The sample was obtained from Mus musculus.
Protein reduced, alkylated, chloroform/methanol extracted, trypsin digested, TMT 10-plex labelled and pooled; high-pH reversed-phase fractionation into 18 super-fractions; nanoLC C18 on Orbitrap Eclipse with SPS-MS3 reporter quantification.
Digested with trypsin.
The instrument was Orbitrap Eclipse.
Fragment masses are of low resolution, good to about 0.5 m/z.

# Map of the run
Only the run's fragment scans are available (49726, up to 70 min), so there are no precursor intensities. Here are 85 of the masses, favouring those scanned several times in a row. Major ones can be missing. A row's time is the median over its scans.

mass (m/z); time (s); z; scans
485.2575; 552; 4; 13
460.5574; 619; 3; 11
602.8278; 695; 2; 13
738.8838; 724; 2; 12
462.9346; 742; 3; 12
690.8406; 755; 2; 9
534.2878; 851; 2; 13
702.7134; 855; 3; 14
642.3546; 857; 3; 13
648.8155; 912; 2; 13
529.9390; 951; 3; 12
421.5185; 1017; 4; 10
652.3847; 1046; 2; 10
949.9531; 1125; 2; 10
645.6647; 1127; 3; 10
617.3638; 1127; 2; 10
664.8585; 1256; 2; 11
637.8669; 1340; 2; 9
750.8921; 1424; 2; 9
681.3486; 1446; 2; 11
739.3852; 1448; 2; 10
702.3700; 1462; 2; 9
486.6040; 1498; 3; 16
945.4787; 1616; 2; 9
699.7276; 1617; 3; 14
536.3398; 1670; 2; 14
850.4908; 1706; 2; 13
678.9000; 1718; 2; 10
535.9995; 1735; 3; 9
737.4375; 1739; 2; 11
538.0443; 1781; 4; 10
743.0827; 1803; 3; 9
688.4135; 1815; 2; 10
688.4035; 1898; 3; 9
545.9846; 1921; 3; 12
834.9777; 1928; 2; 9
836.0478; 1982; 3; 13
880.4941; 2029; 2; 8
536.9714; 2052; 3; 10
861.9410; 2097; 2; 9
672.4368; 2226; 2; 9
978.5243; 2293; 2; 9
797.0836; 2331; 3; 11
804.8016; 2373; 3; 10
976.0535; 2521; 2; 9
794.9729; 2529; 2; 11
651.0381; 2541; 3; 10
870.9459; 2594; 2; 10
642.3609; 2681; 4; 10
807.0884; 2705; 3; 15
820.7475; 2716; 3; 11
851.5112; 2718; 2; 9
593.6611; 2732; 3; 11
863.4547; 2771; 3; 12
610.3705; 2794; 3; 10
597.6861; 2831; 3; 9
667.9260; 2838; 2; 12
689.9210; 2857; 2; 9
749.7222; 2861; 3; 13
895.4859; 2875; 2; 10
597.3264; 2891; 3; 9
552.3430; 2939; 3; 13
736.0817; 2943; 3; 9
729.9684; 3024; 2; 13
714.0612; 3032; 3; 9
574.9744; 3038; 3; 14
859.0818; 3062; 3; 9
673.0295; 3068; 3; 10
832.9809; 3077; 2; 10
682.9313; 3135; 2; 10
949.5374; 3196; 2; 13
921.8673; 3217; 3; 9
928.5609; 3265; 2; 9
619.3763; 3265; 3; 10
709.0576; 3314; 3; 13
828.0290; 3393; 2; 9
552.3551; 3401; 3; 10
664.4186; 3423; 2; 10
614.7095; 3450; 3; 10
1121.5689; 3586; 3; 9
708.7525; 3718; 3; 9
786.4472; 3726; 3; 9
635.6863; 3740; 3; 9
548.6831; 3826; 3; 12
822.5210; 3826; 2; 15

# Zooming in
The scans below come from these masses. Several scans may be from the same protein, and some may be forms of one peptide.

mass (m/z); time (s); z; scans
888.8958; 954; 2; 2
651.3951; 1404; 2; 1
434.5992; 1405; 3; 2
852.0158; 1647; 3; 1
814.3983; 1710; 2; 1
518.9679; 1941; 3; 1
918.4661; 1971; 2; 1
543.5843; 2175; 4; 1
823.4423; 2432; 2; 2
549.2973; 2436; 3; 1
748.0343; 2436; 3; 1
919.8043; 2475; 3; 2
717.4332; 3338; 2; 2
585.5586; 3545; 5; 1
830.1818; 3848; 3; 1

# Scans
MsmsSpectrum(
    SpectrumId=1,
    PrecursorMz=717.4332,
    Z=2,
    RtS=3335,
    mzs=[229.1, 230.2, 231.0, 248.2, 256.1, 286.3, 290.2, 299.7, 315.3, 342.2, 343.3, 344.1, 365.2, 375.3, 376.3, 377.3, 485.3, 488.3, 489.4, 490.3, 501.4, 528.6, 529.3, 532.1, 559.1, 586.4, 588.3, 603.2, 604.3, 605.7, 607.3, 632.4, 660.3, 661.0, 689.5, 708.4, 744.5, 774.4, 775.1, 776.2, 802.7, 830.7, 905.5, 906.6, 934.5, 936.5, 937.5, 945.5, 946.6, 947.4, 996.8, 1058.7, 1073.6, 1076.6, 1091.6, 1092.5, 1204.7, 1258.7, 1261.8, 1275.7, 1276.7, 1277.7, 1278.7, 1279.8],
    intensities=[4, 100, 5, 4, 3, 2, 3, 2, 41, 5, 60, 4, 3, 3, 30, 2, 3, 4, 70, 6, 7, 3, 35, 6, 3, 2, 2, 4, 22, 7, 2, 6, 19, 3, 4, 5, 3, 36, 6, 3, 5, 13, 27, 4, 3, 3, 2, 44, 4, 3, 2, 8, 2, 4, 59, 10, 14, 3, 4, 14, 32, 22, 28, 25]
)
Best match: (+229.16)-IWMGIDLK(+229.16) (99%)
Matched peaks: 315.3 [a1], 343.3 [b1], 376.3 [y1], 377.3 [y1 M+1], 489.4 [y2], 490.3 [y2 M+1], 501.4 [a2], 529.3 [b2], 586.4 [y3-H2O], 604.3 [y3], 632.4 [a3], 660.3 [b3], 689.5 [a4], 708.4 [parent-H2O²⁺], 774.4 [y5], 830.7 [b5], 905.5 [y6], 906.6 [y6 M+1], 945.5 [b6], 946.6 [b6 M+1], 1058.7 [b7], 1073.6 [y7-H2O], 1091.6 [y7], 1092.5 [y7 M+1]

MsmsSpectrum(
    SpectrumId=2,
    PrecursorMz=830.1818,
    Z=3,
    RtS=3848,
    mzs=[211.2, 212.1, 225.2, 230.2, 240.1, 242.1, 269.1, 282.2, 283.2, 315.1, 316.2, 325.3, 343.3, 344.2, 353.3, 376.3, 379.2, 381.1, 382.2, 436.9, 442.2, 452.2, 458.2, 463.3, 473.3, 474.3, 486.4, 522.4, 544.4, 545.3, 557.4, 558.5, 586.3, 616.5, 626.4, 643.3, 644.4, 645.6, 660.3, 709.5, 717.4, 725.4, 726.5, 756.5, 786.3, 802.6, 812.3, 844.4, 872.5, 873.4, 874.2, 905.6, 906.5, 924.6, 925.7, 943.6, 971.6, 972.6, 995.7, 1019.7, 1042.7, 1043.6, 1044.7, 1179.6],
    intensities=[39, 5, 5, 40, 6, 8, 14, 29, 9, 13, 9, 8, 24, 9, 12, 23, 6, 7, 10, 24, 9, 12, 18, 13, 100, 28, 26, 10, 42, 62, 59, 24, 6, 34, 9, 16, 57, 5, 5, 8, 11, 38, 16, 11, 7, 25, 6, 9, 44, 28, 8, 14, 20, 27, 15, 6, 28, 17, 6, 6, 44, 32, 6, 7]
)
Best match: (+229.16)-IVDPAFVAPLLQAPALVAPK(+229.16) (99%)
Matched peaks: 343.3 [b1], 376.3 [y1], 436.9 [b6²⁺], 442.2 [b2], 473.3 [y2], 474.3 [y2 M+1], 544.4 [y3], 557.4 [b3], 558.5 [b3 M+1], 626.4 [y4-NH3 or a4], 643.3 [y4], 725.4 [b5], 726.5 [b5 M+1], 756.5 [y5], 872.5 [b6], 873.4 [b6 M+1], 906.5 [y7-H2O], 924.6 [y7], 925.7 [y7 M+1], 943.6 [a7], 971.6 [b7], 972.6 [b7 M+1], 995.7 [y8], 1042.7 [b8], 1043.6 [b8 M+1]

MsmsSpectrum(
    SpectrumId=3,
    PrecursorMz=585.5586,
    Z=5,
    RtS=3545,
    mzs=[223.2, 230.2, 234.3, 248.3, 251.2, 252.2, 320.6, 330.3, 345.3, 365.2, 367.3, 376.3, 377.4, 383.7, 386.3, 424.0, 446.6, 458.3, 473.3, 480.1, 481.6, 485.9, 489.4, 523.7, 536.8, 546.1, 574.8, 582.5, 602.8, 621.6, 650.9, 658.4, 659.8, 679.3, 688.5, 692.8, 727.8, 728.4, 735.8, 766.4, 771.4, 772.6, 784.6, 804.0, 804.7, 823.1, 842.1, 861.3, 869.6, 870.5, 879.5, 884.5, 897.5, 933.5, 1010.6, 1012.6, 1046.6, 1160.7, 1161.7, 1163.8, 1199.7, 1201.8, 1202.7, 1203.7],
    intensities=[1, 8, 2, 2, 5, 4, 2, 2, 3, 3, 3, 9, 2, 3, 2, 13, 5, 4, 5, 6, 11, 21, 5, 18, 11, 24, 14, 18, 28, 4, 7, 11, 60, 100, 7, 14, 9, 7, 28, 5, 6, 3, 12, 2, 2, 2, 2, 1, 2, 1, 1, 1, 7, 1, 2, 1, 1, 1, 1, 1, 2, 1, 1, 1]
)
Best match: (+229.16)-DIAEIIK(+229.16)DIHNLEDIK(+229.16)K(+229.16) (99%)
Matched peaks: 345.3 [b1], 367.3 [y2²⁺], 376.3 [y1], 377.4 [y1 M+1], 424.0 [y3²⁺], 458.3 [b2], 481.6 [y4²⁺], 485.9 [y8³⁺], 523.7 [y9³⁺], 546.1 [y5²⁺], 574.8 [b11³⁺], 602.8 [y6²⁺], 621.6 [b7²⁺], 658.4 [b4], 659.8 [y7²⁺], 679.3 [b8²⁺], 727.8 [y8²⁺], 735.8 [b9²⁺], 771.4 [b5], 772.6 [b5 M+1], 784.6 [y9²⁺]

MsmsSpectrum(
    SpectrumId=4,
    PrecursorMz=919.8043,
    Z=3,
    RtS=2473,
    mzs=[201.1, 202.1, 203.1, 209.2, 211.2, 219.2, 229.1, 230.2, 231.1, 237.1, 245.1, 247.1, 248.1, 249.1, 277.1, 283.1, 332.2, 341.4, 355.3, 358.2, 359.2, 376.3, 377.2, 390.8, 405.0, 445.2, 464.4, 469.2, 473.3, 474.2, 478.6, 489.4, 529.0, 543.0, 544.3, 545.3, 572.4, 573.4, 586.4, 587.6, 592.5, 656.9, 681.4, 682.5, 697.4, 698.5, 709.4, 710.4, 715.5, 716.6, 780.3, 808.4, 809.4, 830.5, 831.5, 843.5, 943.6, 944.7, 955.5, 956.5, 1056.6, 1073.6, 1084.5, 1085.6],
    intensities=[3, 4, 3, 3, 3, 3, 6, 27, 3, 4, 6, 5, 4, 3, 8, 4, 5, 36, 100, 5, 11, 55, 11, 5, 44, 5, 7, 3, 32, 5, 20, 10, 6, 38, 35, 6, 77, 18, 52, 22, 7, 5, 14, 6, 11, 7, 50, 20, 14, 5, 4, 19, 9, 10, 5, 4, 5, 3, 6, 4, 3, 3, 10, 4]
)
Best match: (+229.16)-ENVHVFEVEGNSDELDEPIK(+229.16) (99%)
Matched peaks: 355.3 [b4²⁺], 359.2 [b1], 376.3 [y1], 377.2 [y1 M+1], 405.0 [b5²⁺], 445.2 [a2], 473.3 [b2], 474.2 [b2 M+1], 478.6 [b6²⁺], 489.4 [y2], 543.0 [b7²⁺], 544.3 [a3], 572.4 [b3], 573.4 [b3 M+1], 586.4 [y3], 587.6 [y3 M+1], 592.5 [b8²⁺], 656.9 [b9²⁺], 681.4 [a4], 697.4 [y4-H2O], 709.4 [b4], 710.4 [b4 M+1], 715.5 [y4], 716.6 [y4 M+1], 808.4 [b5], 809.4 [b5 M+1], 830.5 [y5], 831.5 [y5 M+1], 843.5 [b13²⁺], 943.6 [y6], 944.7 [y6 M+1], 1056.6 [a7], 1084.5 [b7], 1085.6 [b7 M+1]

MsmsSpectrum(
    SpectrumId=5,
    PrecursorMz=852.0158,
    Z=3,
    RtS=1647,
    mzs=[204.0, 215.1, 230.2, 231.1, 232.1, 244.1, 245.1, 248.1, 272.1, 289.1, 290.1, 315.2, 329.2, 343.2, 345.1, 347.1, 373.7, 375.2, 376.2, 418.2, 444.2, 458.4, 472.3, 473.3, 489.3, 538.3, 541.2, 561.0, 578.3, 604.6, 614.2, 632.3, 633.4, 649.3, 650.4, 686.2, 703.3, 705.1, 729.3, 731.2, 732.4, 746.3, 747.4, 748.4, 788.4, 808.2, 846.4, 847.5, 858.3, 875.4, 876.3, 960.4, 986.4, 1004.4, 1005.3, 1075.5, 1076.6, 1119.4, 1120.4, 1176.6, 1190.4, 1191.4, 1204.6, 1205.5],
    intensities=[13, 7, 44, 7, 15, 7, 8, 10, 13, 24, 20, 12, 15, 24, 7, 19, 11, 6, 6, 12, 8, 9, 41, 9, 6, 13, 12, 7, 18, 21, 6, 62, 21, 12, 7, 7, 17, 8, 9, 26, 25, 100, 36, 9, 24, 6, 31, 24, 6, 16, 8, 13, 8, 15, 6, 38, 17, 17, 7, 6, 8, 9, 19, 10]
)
Best match: (+229.16)-LEC(+57.02)VDNDEC(+57.02)ADEEPAC(+57.02)EGGR (99%)
Matched peaks: 215.1 [y2-NH3], 232.1 [y2], 289.1 [y3], 315.2 [a1], 343.2 [b1], 373.7 [y7²⁺], 418.2 [y4], 444.2 [a2], 472.3 [b2], 473.3 [b2 M+1], 538.3 [b7²⁺], 578.3 [y5], 614.2 [b3-H2O], 632.3 [b3], 633.4 [b3 M+1], 649.3 [y6], 650.4 [y6 M+1], 729.3 [y7-NH3], 746.3 [y7], 747.4 [y7 M+1], 846.4 [b5], 858.3 [y8-NH3], 875.4 [y8], 876.3 [y8 M+1], 960.4 [b6], 986.4 [y9-H2O], 1004.4 [y9], 1005.3 [y9 M+1], 1075.5 [b7], 1076.6 [b7 M+1], 1119.4 [y10], 1120.4 [y10 M+1], 1176.6 [a8], 1190.4 [y11], 1204.6 [b8], 1205.5 [b8 M+1]

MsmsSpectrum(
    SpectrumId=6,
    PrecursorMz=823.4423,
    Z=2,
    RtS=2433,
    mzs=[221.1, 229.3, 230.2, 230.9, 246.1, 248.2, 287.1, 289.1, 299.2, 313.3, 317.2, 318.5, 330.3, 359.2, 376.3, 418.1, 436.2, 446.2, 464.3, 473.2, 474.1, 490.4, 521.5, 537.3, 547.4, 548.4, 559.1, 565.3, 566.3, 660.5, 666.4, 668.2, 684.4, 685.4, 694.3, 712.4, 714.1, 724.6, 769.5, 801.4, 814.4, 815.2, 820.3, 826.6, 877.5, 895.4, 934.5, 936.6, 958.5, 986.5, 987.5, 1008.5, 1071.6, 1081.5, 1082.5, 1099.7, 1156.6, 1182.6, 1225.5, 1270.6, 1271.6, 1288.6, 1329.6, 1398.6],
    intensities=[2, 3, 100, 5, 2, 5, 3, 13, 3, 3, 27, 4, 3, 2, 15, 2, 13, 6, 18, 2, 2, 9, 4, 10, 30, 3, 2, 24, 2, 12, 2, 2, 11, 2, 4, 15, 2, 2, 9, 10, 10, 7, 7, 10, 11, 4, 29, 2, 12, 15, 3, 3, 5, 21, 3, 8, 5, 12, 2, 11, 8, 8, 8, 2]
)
Best match: (+229.16)-SFTFGGC(+57.02)LGNK(+229.16) (99%)
Matched peaks: 289.1 [a1], 317.2 [b1], 359.2 [y1-NH3], 376.3 [y1], 436.2 [a2], 446.2 [b2-H2O], 464.3 [b2], 473.2 [y2-NH3], 490.4 [y2], 537.3 [a3], 547.4 [y3 or b3-H2O], 565.3 [b3], 566.3 [b3 M+1], 660.5 [y4], 684.4 [a4], 694.3 [b4-H2O], 712.4 [b4], 769.5 [b5], 814.4 [parent-H2O²⁺], 820.3 [y5], 826.6 [b6], 877.5 [y6], 934.5 [y7], 958.5 [a7], 986.5 [b7], 987.5 [b7 M+1], 1071.6 [a8], 1081.5 [y8], 1082.5 [y8 M+1], 1099.7 [b8], 1156.6 [b9], 1182.6 [y9], 1270.6 [b10], 1271.6 [b10 M+1], 1329.6 [y10]

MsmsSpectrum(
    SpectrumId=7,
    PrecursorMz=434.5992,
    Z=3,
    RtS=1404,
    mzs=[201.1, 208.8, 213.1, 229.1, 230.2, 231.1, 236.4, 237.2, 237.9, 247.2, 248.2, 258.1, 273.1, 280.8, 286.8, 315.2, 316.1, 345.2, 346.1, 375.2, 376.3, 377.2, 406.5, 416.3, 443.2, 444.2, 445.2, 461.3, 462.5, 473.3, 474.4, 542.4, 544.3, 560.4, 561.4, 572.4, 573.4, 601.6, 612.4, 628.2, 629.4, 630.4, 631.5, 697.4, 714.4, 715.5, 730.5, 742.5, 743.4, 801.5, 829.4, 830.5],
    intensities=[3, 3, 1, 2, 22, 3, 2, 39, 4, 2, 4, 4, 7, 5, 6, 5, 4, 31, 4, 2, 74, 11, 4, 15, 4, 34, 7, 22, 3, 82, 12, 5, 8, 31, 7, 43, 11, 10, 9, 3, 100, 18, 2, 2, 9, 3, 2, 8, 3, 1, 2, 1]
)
Best match: (+229.16)-DVQGISPK(+229.16) (99%)
Matched peaks: 237.2 [y2²⁺], 280.8 [y3²⁺], 315.2 [b4²⁺], 345.2 [b1], 376.3 [y1], 377.2 [y1 M+1], 416.3 [a2], 444.2 [b2], 445.2 [b2 M+1], 473.3 [y2], 474.4 [y2 M+1], 542.4 [y3-H2O], 544.3 [a3], 560.4 [y3], 561.4 [y3 M+1], 572.4 [b3], 573.4 [b3 M+1], 629.4 [b4], 630.4 [b4 M+1], 714.4 [a5], 730.5 [y5], 742.5 [b5], 743.4 [b5 M+1], 829.4 [b6]

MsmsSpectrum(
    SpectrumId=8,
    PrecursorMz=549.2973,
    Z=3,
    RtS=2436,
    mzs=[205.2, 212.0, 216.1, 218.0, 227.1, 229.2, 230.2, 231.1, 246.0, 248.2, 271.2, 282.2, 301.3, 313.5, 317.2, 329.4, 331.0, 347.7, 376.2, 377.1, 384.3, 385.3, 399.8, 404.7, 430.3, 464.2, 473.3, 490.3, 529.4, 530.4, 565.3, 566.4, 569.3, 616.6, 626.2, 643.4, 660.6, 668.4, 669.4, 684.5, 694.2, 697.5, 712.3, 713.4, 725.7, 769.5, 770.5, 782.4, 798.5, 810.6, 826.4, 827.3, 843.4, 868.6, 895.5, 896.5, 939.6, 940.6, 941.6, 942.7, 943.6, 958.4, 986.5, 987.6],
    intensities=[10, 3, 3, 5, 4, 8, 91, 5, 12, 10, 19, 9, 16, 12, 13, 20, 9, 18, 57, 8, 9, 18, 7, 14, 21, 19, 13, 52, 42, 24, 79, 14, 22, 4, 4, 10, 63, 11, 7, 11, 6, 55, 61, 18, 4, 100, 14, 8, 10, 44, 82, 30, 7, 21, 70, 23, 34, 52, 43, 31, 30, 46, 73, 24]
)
The same neutral mass as scan 6, in a different charge state and at about the same time. Recurring here: scan 6's b3, b4, b5, b6, b7, y1, y2 and y4.
Best match: (+229.16)-SFTFGGC(+57.02)LGNK(+229.16) (99%)
Matched peaks: 317.2 [b1], 331.0 [y4²⁺], 376.2 [y1], 377.1 [y1 M+1], 385.3 [b5²⁺], 404.7 [b6-H2O²⁺], 464.2 [b2], 473.3 [y2-NH3], 490.3 [y2], 529.4 [y3-H2O], 565.3 [b3], 566.4 [b3 M+1], 643.4 [y4-NH3], 660.6 [y4], 712.3 [b4], 713.4 [b4 M+1], 769.5 [b5], 770.5 [b5 M+1], 826.4 [b6], 827.3 [b6 M+1], 986.5 [b7], 987.6 [b7 M+1]

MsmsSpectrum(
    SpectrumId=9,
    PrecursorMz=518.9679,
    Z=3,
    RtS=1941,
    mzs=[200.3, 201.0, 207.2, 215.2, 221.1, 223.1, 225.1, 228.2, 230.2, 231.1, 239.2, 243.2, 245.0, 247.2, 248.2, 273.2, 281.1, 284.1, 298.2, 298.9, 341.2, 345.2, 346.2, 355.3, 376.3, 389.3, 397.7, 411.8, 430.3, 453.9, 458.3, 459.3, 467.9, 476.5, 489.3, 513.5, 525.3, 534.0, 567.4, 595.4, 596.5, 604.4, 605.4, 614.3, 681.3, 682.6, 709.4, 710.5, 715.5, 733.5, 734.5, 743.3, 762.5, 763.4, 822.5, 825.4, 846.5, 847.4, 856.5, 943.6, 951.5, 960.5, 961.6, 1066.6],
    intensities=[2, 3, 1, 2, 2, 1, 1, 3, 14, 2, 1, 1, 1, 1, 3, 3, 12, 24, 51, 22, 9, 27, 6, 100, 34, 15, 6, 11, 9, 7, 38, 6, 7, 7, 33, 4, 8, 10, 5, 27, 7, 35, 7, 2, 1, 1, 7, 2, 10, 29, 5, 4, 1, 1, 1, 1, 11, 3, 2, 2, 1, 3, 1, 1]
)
Compared with scan 3, this peptide measures about 1368.87 Da lighter. Shared peaks include scan 3's b1, b2 and y1.
Best match: (+229.16)-DIHNLEDIK(+229.16) (99%)
Matched peaks: 298.2 [b3²⁺], 345.2 [b1], 355.3 [b4²⁺], 376.3 [y1], 411.8 [b5²⁺], 430.3 [a2], 458.3 [b2], 459.3 [b2 M+1], 476.5 [b6²⁺], 489.3 [y2], 534.0 [b7²⁺], 567.4 [a3], 595.4 [b3], 596.5 [b3 M+1], 604.4 [y3], 605.4 [y3 M+1], 709.4 [b4], 710.5 [b4 M+1], 733.5 [y4], 734.5 [y4 M+1], 822.5 [b5], 846.5 [y5], 847.4 [y5 M+1], 951.5 [b6], 960.5 [y6], 961.6 [y6 M+1]

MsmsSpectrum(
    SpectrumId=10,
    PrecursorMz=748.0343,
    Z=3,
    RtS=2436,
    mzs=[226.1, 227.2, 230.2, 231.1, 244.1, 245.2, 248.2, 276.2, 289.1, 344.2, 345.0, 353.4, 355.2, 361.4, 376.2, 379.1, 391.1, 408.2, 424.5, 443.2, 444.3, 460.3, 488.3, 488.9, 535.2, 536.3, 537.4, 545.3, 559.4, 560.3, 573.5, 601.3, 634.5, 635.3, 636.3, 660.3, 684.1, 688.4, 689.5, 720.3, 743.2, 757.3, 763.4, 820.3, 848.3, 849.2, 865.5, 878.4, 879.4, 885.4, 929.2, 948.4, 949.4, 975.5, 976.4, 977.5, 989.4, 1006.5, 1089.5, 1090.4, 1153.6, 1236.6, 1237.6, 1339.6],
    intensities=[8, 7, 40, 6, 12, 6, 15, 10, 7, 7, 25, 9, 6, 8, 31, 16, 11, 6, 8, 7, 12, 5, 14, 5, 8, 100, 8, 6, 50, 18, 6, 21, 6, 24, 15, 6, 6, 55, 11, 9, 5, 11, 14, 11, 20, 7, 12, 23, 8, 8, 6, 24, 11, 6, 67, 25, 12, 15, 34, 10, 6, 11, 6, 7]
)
Best match: (+229.16)-DVDEC(+57.02)QLFQDQVC(+57.02)K(+229.16) (99%)
Matched peaks: 345.0 [b1 or b4²⁺], 376.2 [y1], 444.3 [b2], 536.3 [y2], 537.4 [y2 M+1], 545.3 [b7²⁺], 559.4 [b3], 560.3 [b3 M+1], 635.3 [y3], 660.3 [a4], 688.4 [b4], 689.5 [b4 M+1], 763.4 [y4], 820.3 [a5], 848.3 [b5], 849.2 [b5 M+1], 878.4 [y5], 879.4 [y5 M+1], 948.4 [a6], 976.4 [b6], 977.5 [b6 M+1], 989.4 [y6-NH3], 1006.5 [y6], 1089.5 [b7], 1090.4 [b7 M+1], 1153.6 [y7], 1236.6 [b8], 1237.6 [b8 M+1]

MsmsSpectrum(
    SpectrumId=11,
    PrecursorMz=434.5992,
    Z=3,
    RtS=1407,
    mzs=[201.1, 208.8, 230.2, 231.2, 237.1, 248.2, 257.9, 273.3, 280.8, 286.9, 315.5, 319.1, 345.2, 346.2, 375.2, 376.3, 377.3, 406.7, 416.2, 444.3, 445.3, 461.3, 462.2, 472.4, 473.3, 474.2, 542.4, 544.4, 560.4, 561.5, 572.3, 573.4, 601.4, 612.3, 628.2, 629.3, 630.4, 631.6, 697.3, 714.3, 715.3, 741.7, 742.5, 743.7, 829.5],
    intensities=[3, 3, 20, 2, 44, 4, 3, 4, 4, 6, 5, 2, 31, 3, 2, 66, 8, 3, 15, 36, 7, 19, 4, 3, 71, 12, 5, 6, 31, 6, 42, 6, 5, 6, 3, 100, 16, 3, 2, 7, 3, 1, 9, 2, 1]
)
The same precursor as scan 7 and at about the same time. The peaks in common include scan 7's b4, b5, b6, y1, y2, y2²⁺, y3 and y3²⁺.
Best match: (+229.16)-DVQGISPK(+229.16) (99%)
Matched peaks: 237.1 [y2²⁺], 280.8 [y3²⁺], 345.2 [b1], 376.3 [y1], 377.3 [y1 M+1], 416.2 [a2], 444.3 [b2], 445.3 [b2 M+1], 473.3 [y2], 474.2 [y2 M+1], 542.4 [y3-H2O], 544.4 [a3], 560.4 [y3], 561.5 [y3 M+1], 572.3 [b3], 573.4 [b3 M+1], 612.3 [b4-NH3], 629.3 [b4], 630.4 [b4 M+1], 742.5 [b5], 829.5 [b6]

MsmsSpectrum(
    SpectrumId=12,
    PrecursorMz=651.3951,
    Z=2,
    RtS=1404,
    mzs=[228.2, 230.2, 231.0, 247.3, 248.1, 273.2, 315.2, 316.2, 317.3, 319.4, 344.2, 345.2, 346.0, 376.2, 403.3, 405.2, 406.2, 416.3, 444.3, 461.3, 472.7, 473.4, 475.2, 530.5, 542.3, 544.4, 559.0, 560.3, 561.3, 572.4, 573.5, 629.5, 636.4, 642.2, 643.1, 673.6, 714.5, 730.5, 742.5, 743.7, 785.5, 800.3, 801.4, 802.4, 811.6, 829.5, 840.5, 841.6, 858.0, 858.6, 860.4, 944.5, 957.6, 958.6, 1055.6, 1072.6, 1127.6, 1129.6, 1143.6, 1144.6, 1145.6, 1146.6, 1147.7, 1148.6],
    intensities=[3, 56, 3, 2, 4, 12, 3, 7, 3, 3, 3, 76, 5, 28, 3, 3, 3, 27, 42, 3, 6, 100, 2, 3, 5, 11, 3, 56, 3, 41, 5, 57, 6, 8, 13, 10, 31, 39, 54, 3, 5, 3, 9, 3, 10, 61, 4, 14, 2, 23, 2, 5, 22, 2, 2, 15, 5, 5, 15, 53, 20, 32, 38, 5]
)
The same neutral mass as scan 7, at another charge and at about the same time. Shared peaks include that scan's b3, b4, b5, b6, y1, y2, y3 and y5.
Best match: (+229.16)-DVQGISPK(+229.16) (99%)
Matched peaks: 345.2 [b1], 376.2 [y1], 416.3 [a2], 444.3 [b2], 473.4 [y2], 542.3 [y3-H2O], 544.4 [a3], 560.3 [y3], 561.3 [y3 M+1], 572.4 [b3], 573.5 [b3 M+1], 629.5 [b4], 642.2 [parent-H2O²⁺], 673.6 [y4], 730.5 [y5], 742.5 [b5], 801.4 [a6], 811.6 [b6-H2O], 829.5 [b6], 840.5 [y6-H2O], 841.6 [y6-NH3], 858.6 [y6], 957.6 [y7], 958.6 [y7 M+1]

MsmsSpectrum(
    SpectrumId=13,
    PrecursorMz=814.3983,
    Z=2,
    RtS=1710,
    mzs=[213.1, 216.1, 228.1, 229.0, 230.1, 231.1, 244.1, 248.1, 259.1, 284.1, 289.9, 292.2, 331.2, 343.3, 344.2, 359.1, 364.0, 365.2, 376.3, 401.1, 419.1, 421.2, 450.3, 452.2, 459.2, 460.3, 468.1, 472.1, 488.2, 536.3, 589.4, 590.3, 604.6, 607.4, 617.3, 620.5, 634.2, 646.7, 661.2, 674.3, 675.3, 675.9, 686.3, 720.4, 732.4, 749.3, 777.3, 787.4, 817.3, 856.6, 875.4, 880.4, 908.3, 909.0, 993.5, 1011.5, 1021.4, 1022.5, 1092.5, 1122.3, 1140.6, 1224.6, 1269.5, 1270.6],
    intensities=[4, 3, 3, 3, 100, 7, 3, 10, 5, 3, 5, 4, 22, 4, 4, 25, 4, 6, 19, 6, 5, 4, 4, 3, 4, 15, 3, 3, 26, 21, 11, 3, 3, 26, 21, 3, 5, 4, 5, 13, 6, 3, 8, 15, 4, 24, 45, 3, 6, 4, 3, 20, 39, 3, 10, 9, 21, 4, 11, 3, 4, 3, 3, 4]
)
Best match: (+229.16)-EEEC(+57.02)MLAC(+57.02)K(+229.16) (99%)
Matched peaks: 331.2 [a1], 359.1 [b1], 376.3 [y1], 460.3 [a2], 488.2 [b2], 536.3 [y2], 589.4 [a3 or y3-H2O], 607.4 [y3], 617.3 [b3], 720.4 [y4], 749.3 [a4], 777.3 [b4], 880.4 [a5], 908.3 [b5], 993.5 [y6-H2O or a6], 1011.5 [y6], 1021.4 [b6], 1022.5 [b6 M+1], 1092.5 [b7], 1140.6 [y7], 1224.6 [a8], 1269.5 [y8]

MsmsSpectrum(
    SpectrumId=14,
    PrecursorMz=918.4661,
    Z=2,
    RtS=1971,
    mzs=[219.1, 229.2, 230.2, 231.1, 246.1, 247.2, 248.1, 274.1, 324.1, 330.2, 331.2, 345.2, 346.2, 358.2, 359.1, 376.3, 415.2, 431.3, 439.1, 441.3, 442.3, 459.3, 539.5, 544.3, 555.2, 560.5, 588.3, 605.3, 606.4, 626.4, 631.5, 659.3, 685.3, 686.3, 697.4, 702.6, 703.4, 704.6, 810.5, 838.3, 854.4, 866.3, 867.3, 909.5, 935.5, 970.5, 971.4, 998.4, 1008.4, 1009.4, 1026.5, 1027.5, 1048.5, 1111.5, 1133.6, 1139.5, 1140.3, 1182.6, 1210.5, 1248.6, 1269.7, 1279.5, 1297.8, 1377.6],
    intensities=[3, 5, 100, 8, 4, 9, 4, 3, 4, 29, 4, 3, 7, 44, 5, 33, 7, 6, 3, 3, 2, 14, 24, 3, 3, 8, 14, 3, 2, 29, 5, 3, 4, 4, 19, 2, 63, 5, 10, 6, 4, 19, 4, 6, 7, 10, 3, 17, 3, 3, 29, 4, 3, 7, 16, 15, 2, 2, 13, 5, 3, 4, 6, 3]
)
Best match: (+229.16)-QTEDYC(+57.02)LASYK(+229.16) (99%)
Matched peaks: 330.2 [a1], 358.2 [b1], 359.1 [b1 M+1], 376.3 [y1], 431.3 [a2], 441.3 [b2-H2O], 459.3 [b2], 539.5 [y2], 560.5 [a3], 588.3 [b3], 626.4 [y3], 685.3 [b4-H2O], 686.3 [b4-NH3], 697.4 [y4], 703.4 [b4], 810.5 [y5], 866.3 [b5], 867.3 [b5 M+1], 909.5 [parent-H2O²⁺], 970.5 [y6], 971.4 [y6 M+1], 998.4 [a6], 1008.4 [b6-H2O], 1026.5 [b6], 1027.5 [b6 M+1], 1111.5 [a7], 1133.6 [y7], 1139.5 [b7], 1140.3 [b7 M+1], 1182.6 [a8], 1210.5 [b8], 1248.6 [y8], 1269.7 [a9], 1377.6 [y9]

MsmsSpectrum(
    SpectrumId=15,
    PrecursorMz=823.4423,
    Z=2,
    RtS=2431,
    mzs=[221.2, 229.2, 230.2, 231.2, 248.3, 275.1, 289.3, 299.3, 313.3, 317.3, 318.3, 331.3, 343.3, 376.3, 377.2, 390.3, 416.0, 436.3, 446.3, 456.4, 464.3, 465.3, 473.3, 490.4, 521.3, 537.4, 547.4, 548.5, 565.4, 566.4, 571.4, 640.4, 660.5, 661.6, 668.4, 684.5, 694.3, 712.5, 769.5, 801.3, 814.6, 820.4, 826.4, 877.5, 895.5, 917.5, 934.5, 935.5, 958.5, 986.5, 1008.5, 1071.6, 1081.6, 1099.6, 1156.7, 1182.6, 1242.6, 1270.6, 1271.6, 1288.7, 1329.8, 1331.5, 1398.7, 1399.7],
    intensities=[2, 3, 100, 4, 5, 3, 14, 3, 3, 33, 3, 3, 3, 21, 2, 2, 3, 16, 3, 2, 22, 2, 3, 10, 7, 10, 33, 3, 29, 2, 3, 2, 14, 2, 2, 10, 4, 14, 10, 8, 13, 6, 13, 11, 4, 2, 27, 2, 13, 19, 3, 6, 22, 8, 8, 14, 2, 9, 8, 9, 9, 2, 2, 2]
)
The same precursor as scan 6 and at about the same time. Recurring here: scan 6's y2, y4, y5, y6, y7, y8, y9 and y10.
Best match: (+229.16)-SFTFGGC(+57.02)LGNK(+229.16) (99%)
Matched peaks: 289.3 [a1], 317.3 [b1], 376.3 [y1], 377.2 [y1 M+1], 436.3 [a2], 446.3 [b2-H2O], 464.3 [b2], 465.3 [b2 M+1], 473.3 [y2-NH3], 490.4 [y2], 537.4 [a3], 547.4 [y3], 548.5 [y3 M+1], 565.4 [b3], 566.4 [b3 M+1], 660.5 [y4], 661.6 [y4 M+1], 684.5 [a4], 694.3 [b4-H2O], 712.5 [b4], 769.5 [b5], 814.6 [parent-H2O²⁺], 820.4 [y5], 826.4 [b6], 877.5 [y6], 917.5 [y7-NH3], 934.5 [y7], 935.5 [y7 M+1], 958.5 [a7], 986.5 [b7], 1071.6 [a8], 1081.6 [y8], 1099.6 [b8], 1156.7 [b9], 1182.6 [y9], 1270.6 [b10], 1271.6 [b10 M+1], 1329.8 [y10]

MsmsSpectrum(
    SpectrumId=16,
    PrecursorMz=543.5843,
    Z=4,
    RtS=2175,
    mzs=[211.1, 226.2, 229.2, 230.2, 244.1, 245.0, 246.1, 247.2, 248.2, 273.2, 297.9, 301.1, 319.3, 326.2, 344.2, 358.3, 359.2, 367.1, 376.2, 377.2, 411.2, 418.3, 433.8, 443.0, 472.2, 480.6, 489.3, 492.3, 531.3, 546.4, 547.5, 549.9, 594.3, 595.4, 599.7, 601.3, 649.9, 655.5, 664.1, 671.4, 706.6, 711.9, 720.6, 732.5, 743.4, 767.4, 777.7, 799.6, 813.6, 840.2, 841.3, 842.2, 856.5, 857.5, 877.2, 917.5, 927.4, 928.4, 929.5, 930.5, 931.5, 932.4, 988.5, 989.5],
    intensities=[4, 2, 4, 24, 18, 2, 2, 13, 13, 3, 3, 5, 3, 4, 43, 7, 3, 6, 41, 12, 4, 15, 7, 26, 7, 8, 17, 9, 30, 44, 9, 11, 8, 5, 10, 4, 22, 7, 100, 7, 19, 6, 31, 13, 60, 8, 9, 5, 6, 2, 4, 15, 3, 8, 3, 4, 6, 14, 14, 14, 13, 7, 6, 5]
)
Best match: (+229.16)-K(+229.16)RPEEVELWGLK(+229.16) (99%)
Matched peaks: 358.3 [y1-H2O], 376.2 [y1], 377.2 [y1 M+1], 443.0 [b7³⁺], 489.3 [y2], 546.4 [y3], 547.5 [y3 M+1], 549.9 [b5²⁺], 599.7 [b6²⁺ or b11³⁺], 664.1 [b7²⁺], 720.6 [b8²⁺], 732.5 [y4], 743.4 [b2], 813.6 [b9²⁺], 842.2 [b10²⁺]

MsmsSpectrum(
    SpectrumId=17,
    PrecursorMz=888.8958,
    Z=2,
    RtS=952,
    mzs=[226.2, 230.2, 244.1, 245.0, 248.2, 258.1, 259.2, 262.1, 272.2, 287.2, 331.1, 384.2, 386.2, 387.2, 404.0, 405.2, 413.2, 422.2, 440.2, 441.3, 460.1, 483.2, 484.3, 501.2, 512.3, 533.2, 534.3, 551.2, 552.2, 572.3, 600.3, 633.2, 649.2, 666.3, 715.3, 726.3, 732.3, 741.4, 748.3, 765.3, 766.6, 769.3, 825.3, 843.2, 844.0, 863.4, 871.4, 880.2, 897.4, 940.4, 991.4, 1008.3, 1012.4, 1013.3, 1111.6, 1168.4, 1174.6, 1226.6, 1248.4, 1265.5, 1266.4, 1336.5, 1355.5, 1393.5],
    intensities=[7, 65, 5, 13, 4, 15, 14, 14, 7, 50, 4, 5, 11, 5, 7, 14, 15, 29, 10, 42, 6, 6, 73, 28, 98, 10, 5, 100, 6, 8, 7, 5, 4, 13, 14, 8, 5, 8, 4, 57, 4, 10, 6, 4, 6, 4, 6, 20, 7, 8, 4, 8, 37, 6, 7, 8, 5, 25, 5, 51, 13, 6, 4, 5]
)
Best match: (+229.16)-GPGAPC(+57.02)QDVDEC(+57.02)SR (99%)
Matched peaks: 244.1 [y2-H2O], 245.0 [y2-NH3], 262.1 [y2], 287.2 [b1], 384.2 [b2], 405.2 [y3-NH3], 413.2 [a3], 422.2 [y3], 441.3 [b3], 484.3 [a4], 512.3 [b4], 533.2 [y4-H2O], 534.3 [y4-H2O M+1], 551.2 [y4], 552.2 [y4 M+1], 633.2 [y10²⁺], 649.2 [y5-NH3], 666.3 [y5], 741.4 [a6], 748.3 [y6-NH3], 765.3 [y6], 769.3 [b6], 863.4 [y7-NH3], 897.4 [b7], 991.4 [y8-NH3], 1008.3 [y8], 1012.4 [b8], 1013.3 [b8 M+1], 1111.6 [b9], 1168.4 [y9], 1226.6 [b10], 1248.4 [y10-NH3], 1265.5 [y10], 1266.4 [y10 M+1], 1336.5 [y11], 1355.5 [b11], 1393.5 [y12]

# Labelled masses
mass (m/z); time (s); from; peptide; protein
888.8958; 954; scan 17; (+229.16)-GPGAPC(+57.02)QDVDEC(+57.02)SR; Ltbp4
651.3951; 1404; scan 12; (+229.16)-DVQGISPK(+229.16); Spint1
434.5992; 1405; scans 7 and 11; (+229.16)-DVQGISPK(+229.16); Spint1
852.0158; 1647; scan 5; (+229.16)-LEC(+57.02)VDNDEC(+57.02)ADEEPAC(+57.02)EGGR; Ltbp4
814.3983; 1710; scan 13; (+229.16)-EEEC(+57.02)MLAC(+57.02)K(+229.16); Spint1
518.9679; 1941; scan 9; (+229.16)-DIHNLEDIK(+229.16); Lamc1
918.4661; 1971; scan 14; (+229.16)-QTEDYC(+57.02)LASYK(+229.16); Spint1
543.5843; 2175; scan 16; (+229.16)-K(+229.16)RPEEVELWGLK(+229.16); Spint1
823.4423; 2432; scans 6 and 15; (+229.16)-SFTFGGC(+57.02)LGNK(+229.16); Spint1
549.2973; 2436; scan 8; (+229.16)-SFTFGGC(+57.02)LGNK(+229.16); Spint1
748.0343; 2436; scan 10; (+229.16)-DVDEC(+57.02)QLFQDQVC(+57.02)K(+229.16); Ltbp4
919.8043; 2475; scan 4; (+229.16)-ENVHVFEVEGNSDELDEPIK(+229.16); Thnsl2
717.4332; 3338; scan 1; (+229.16)-IWMGIDLK(+229.16); Spint1
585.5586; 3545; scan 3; (+229.16)-DIAEIIK(+229.16)DIHNLEDIK(+229.16)K(+229.16); Lamc1
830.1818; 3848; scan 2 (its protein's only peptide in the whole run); (+229.16)-IVDPAFVAPLLQAPALVAPK(+229.16); Cyp4f16 (rests on one peptide)

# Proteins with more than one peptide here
- Scans 1, 6, 7, 8, 11, 12, 13, 14, 15 and 16: 6 peptides of Kunitz-type protease inhibitor 1 (Spint1, Q9R097). These scans cover residues 159-166, 197-208, 239-249, 271-281 and 287-303 of its 507 residues.
- Scans 3 and 9: 2 peptides of Laminin subunit gamma-1 (Lamc1, P02468). These scans cover residues 1576-1592 of its 1607 residues.
- Scans 5, 10 and 17: 3 peptides of Latent-transforming growth factor beta-binding protein 4 (Ltbp4, Q8K4G1). These scans cover residues 788-801, 1295-1308 and 1334-1353 of its 1666 residues.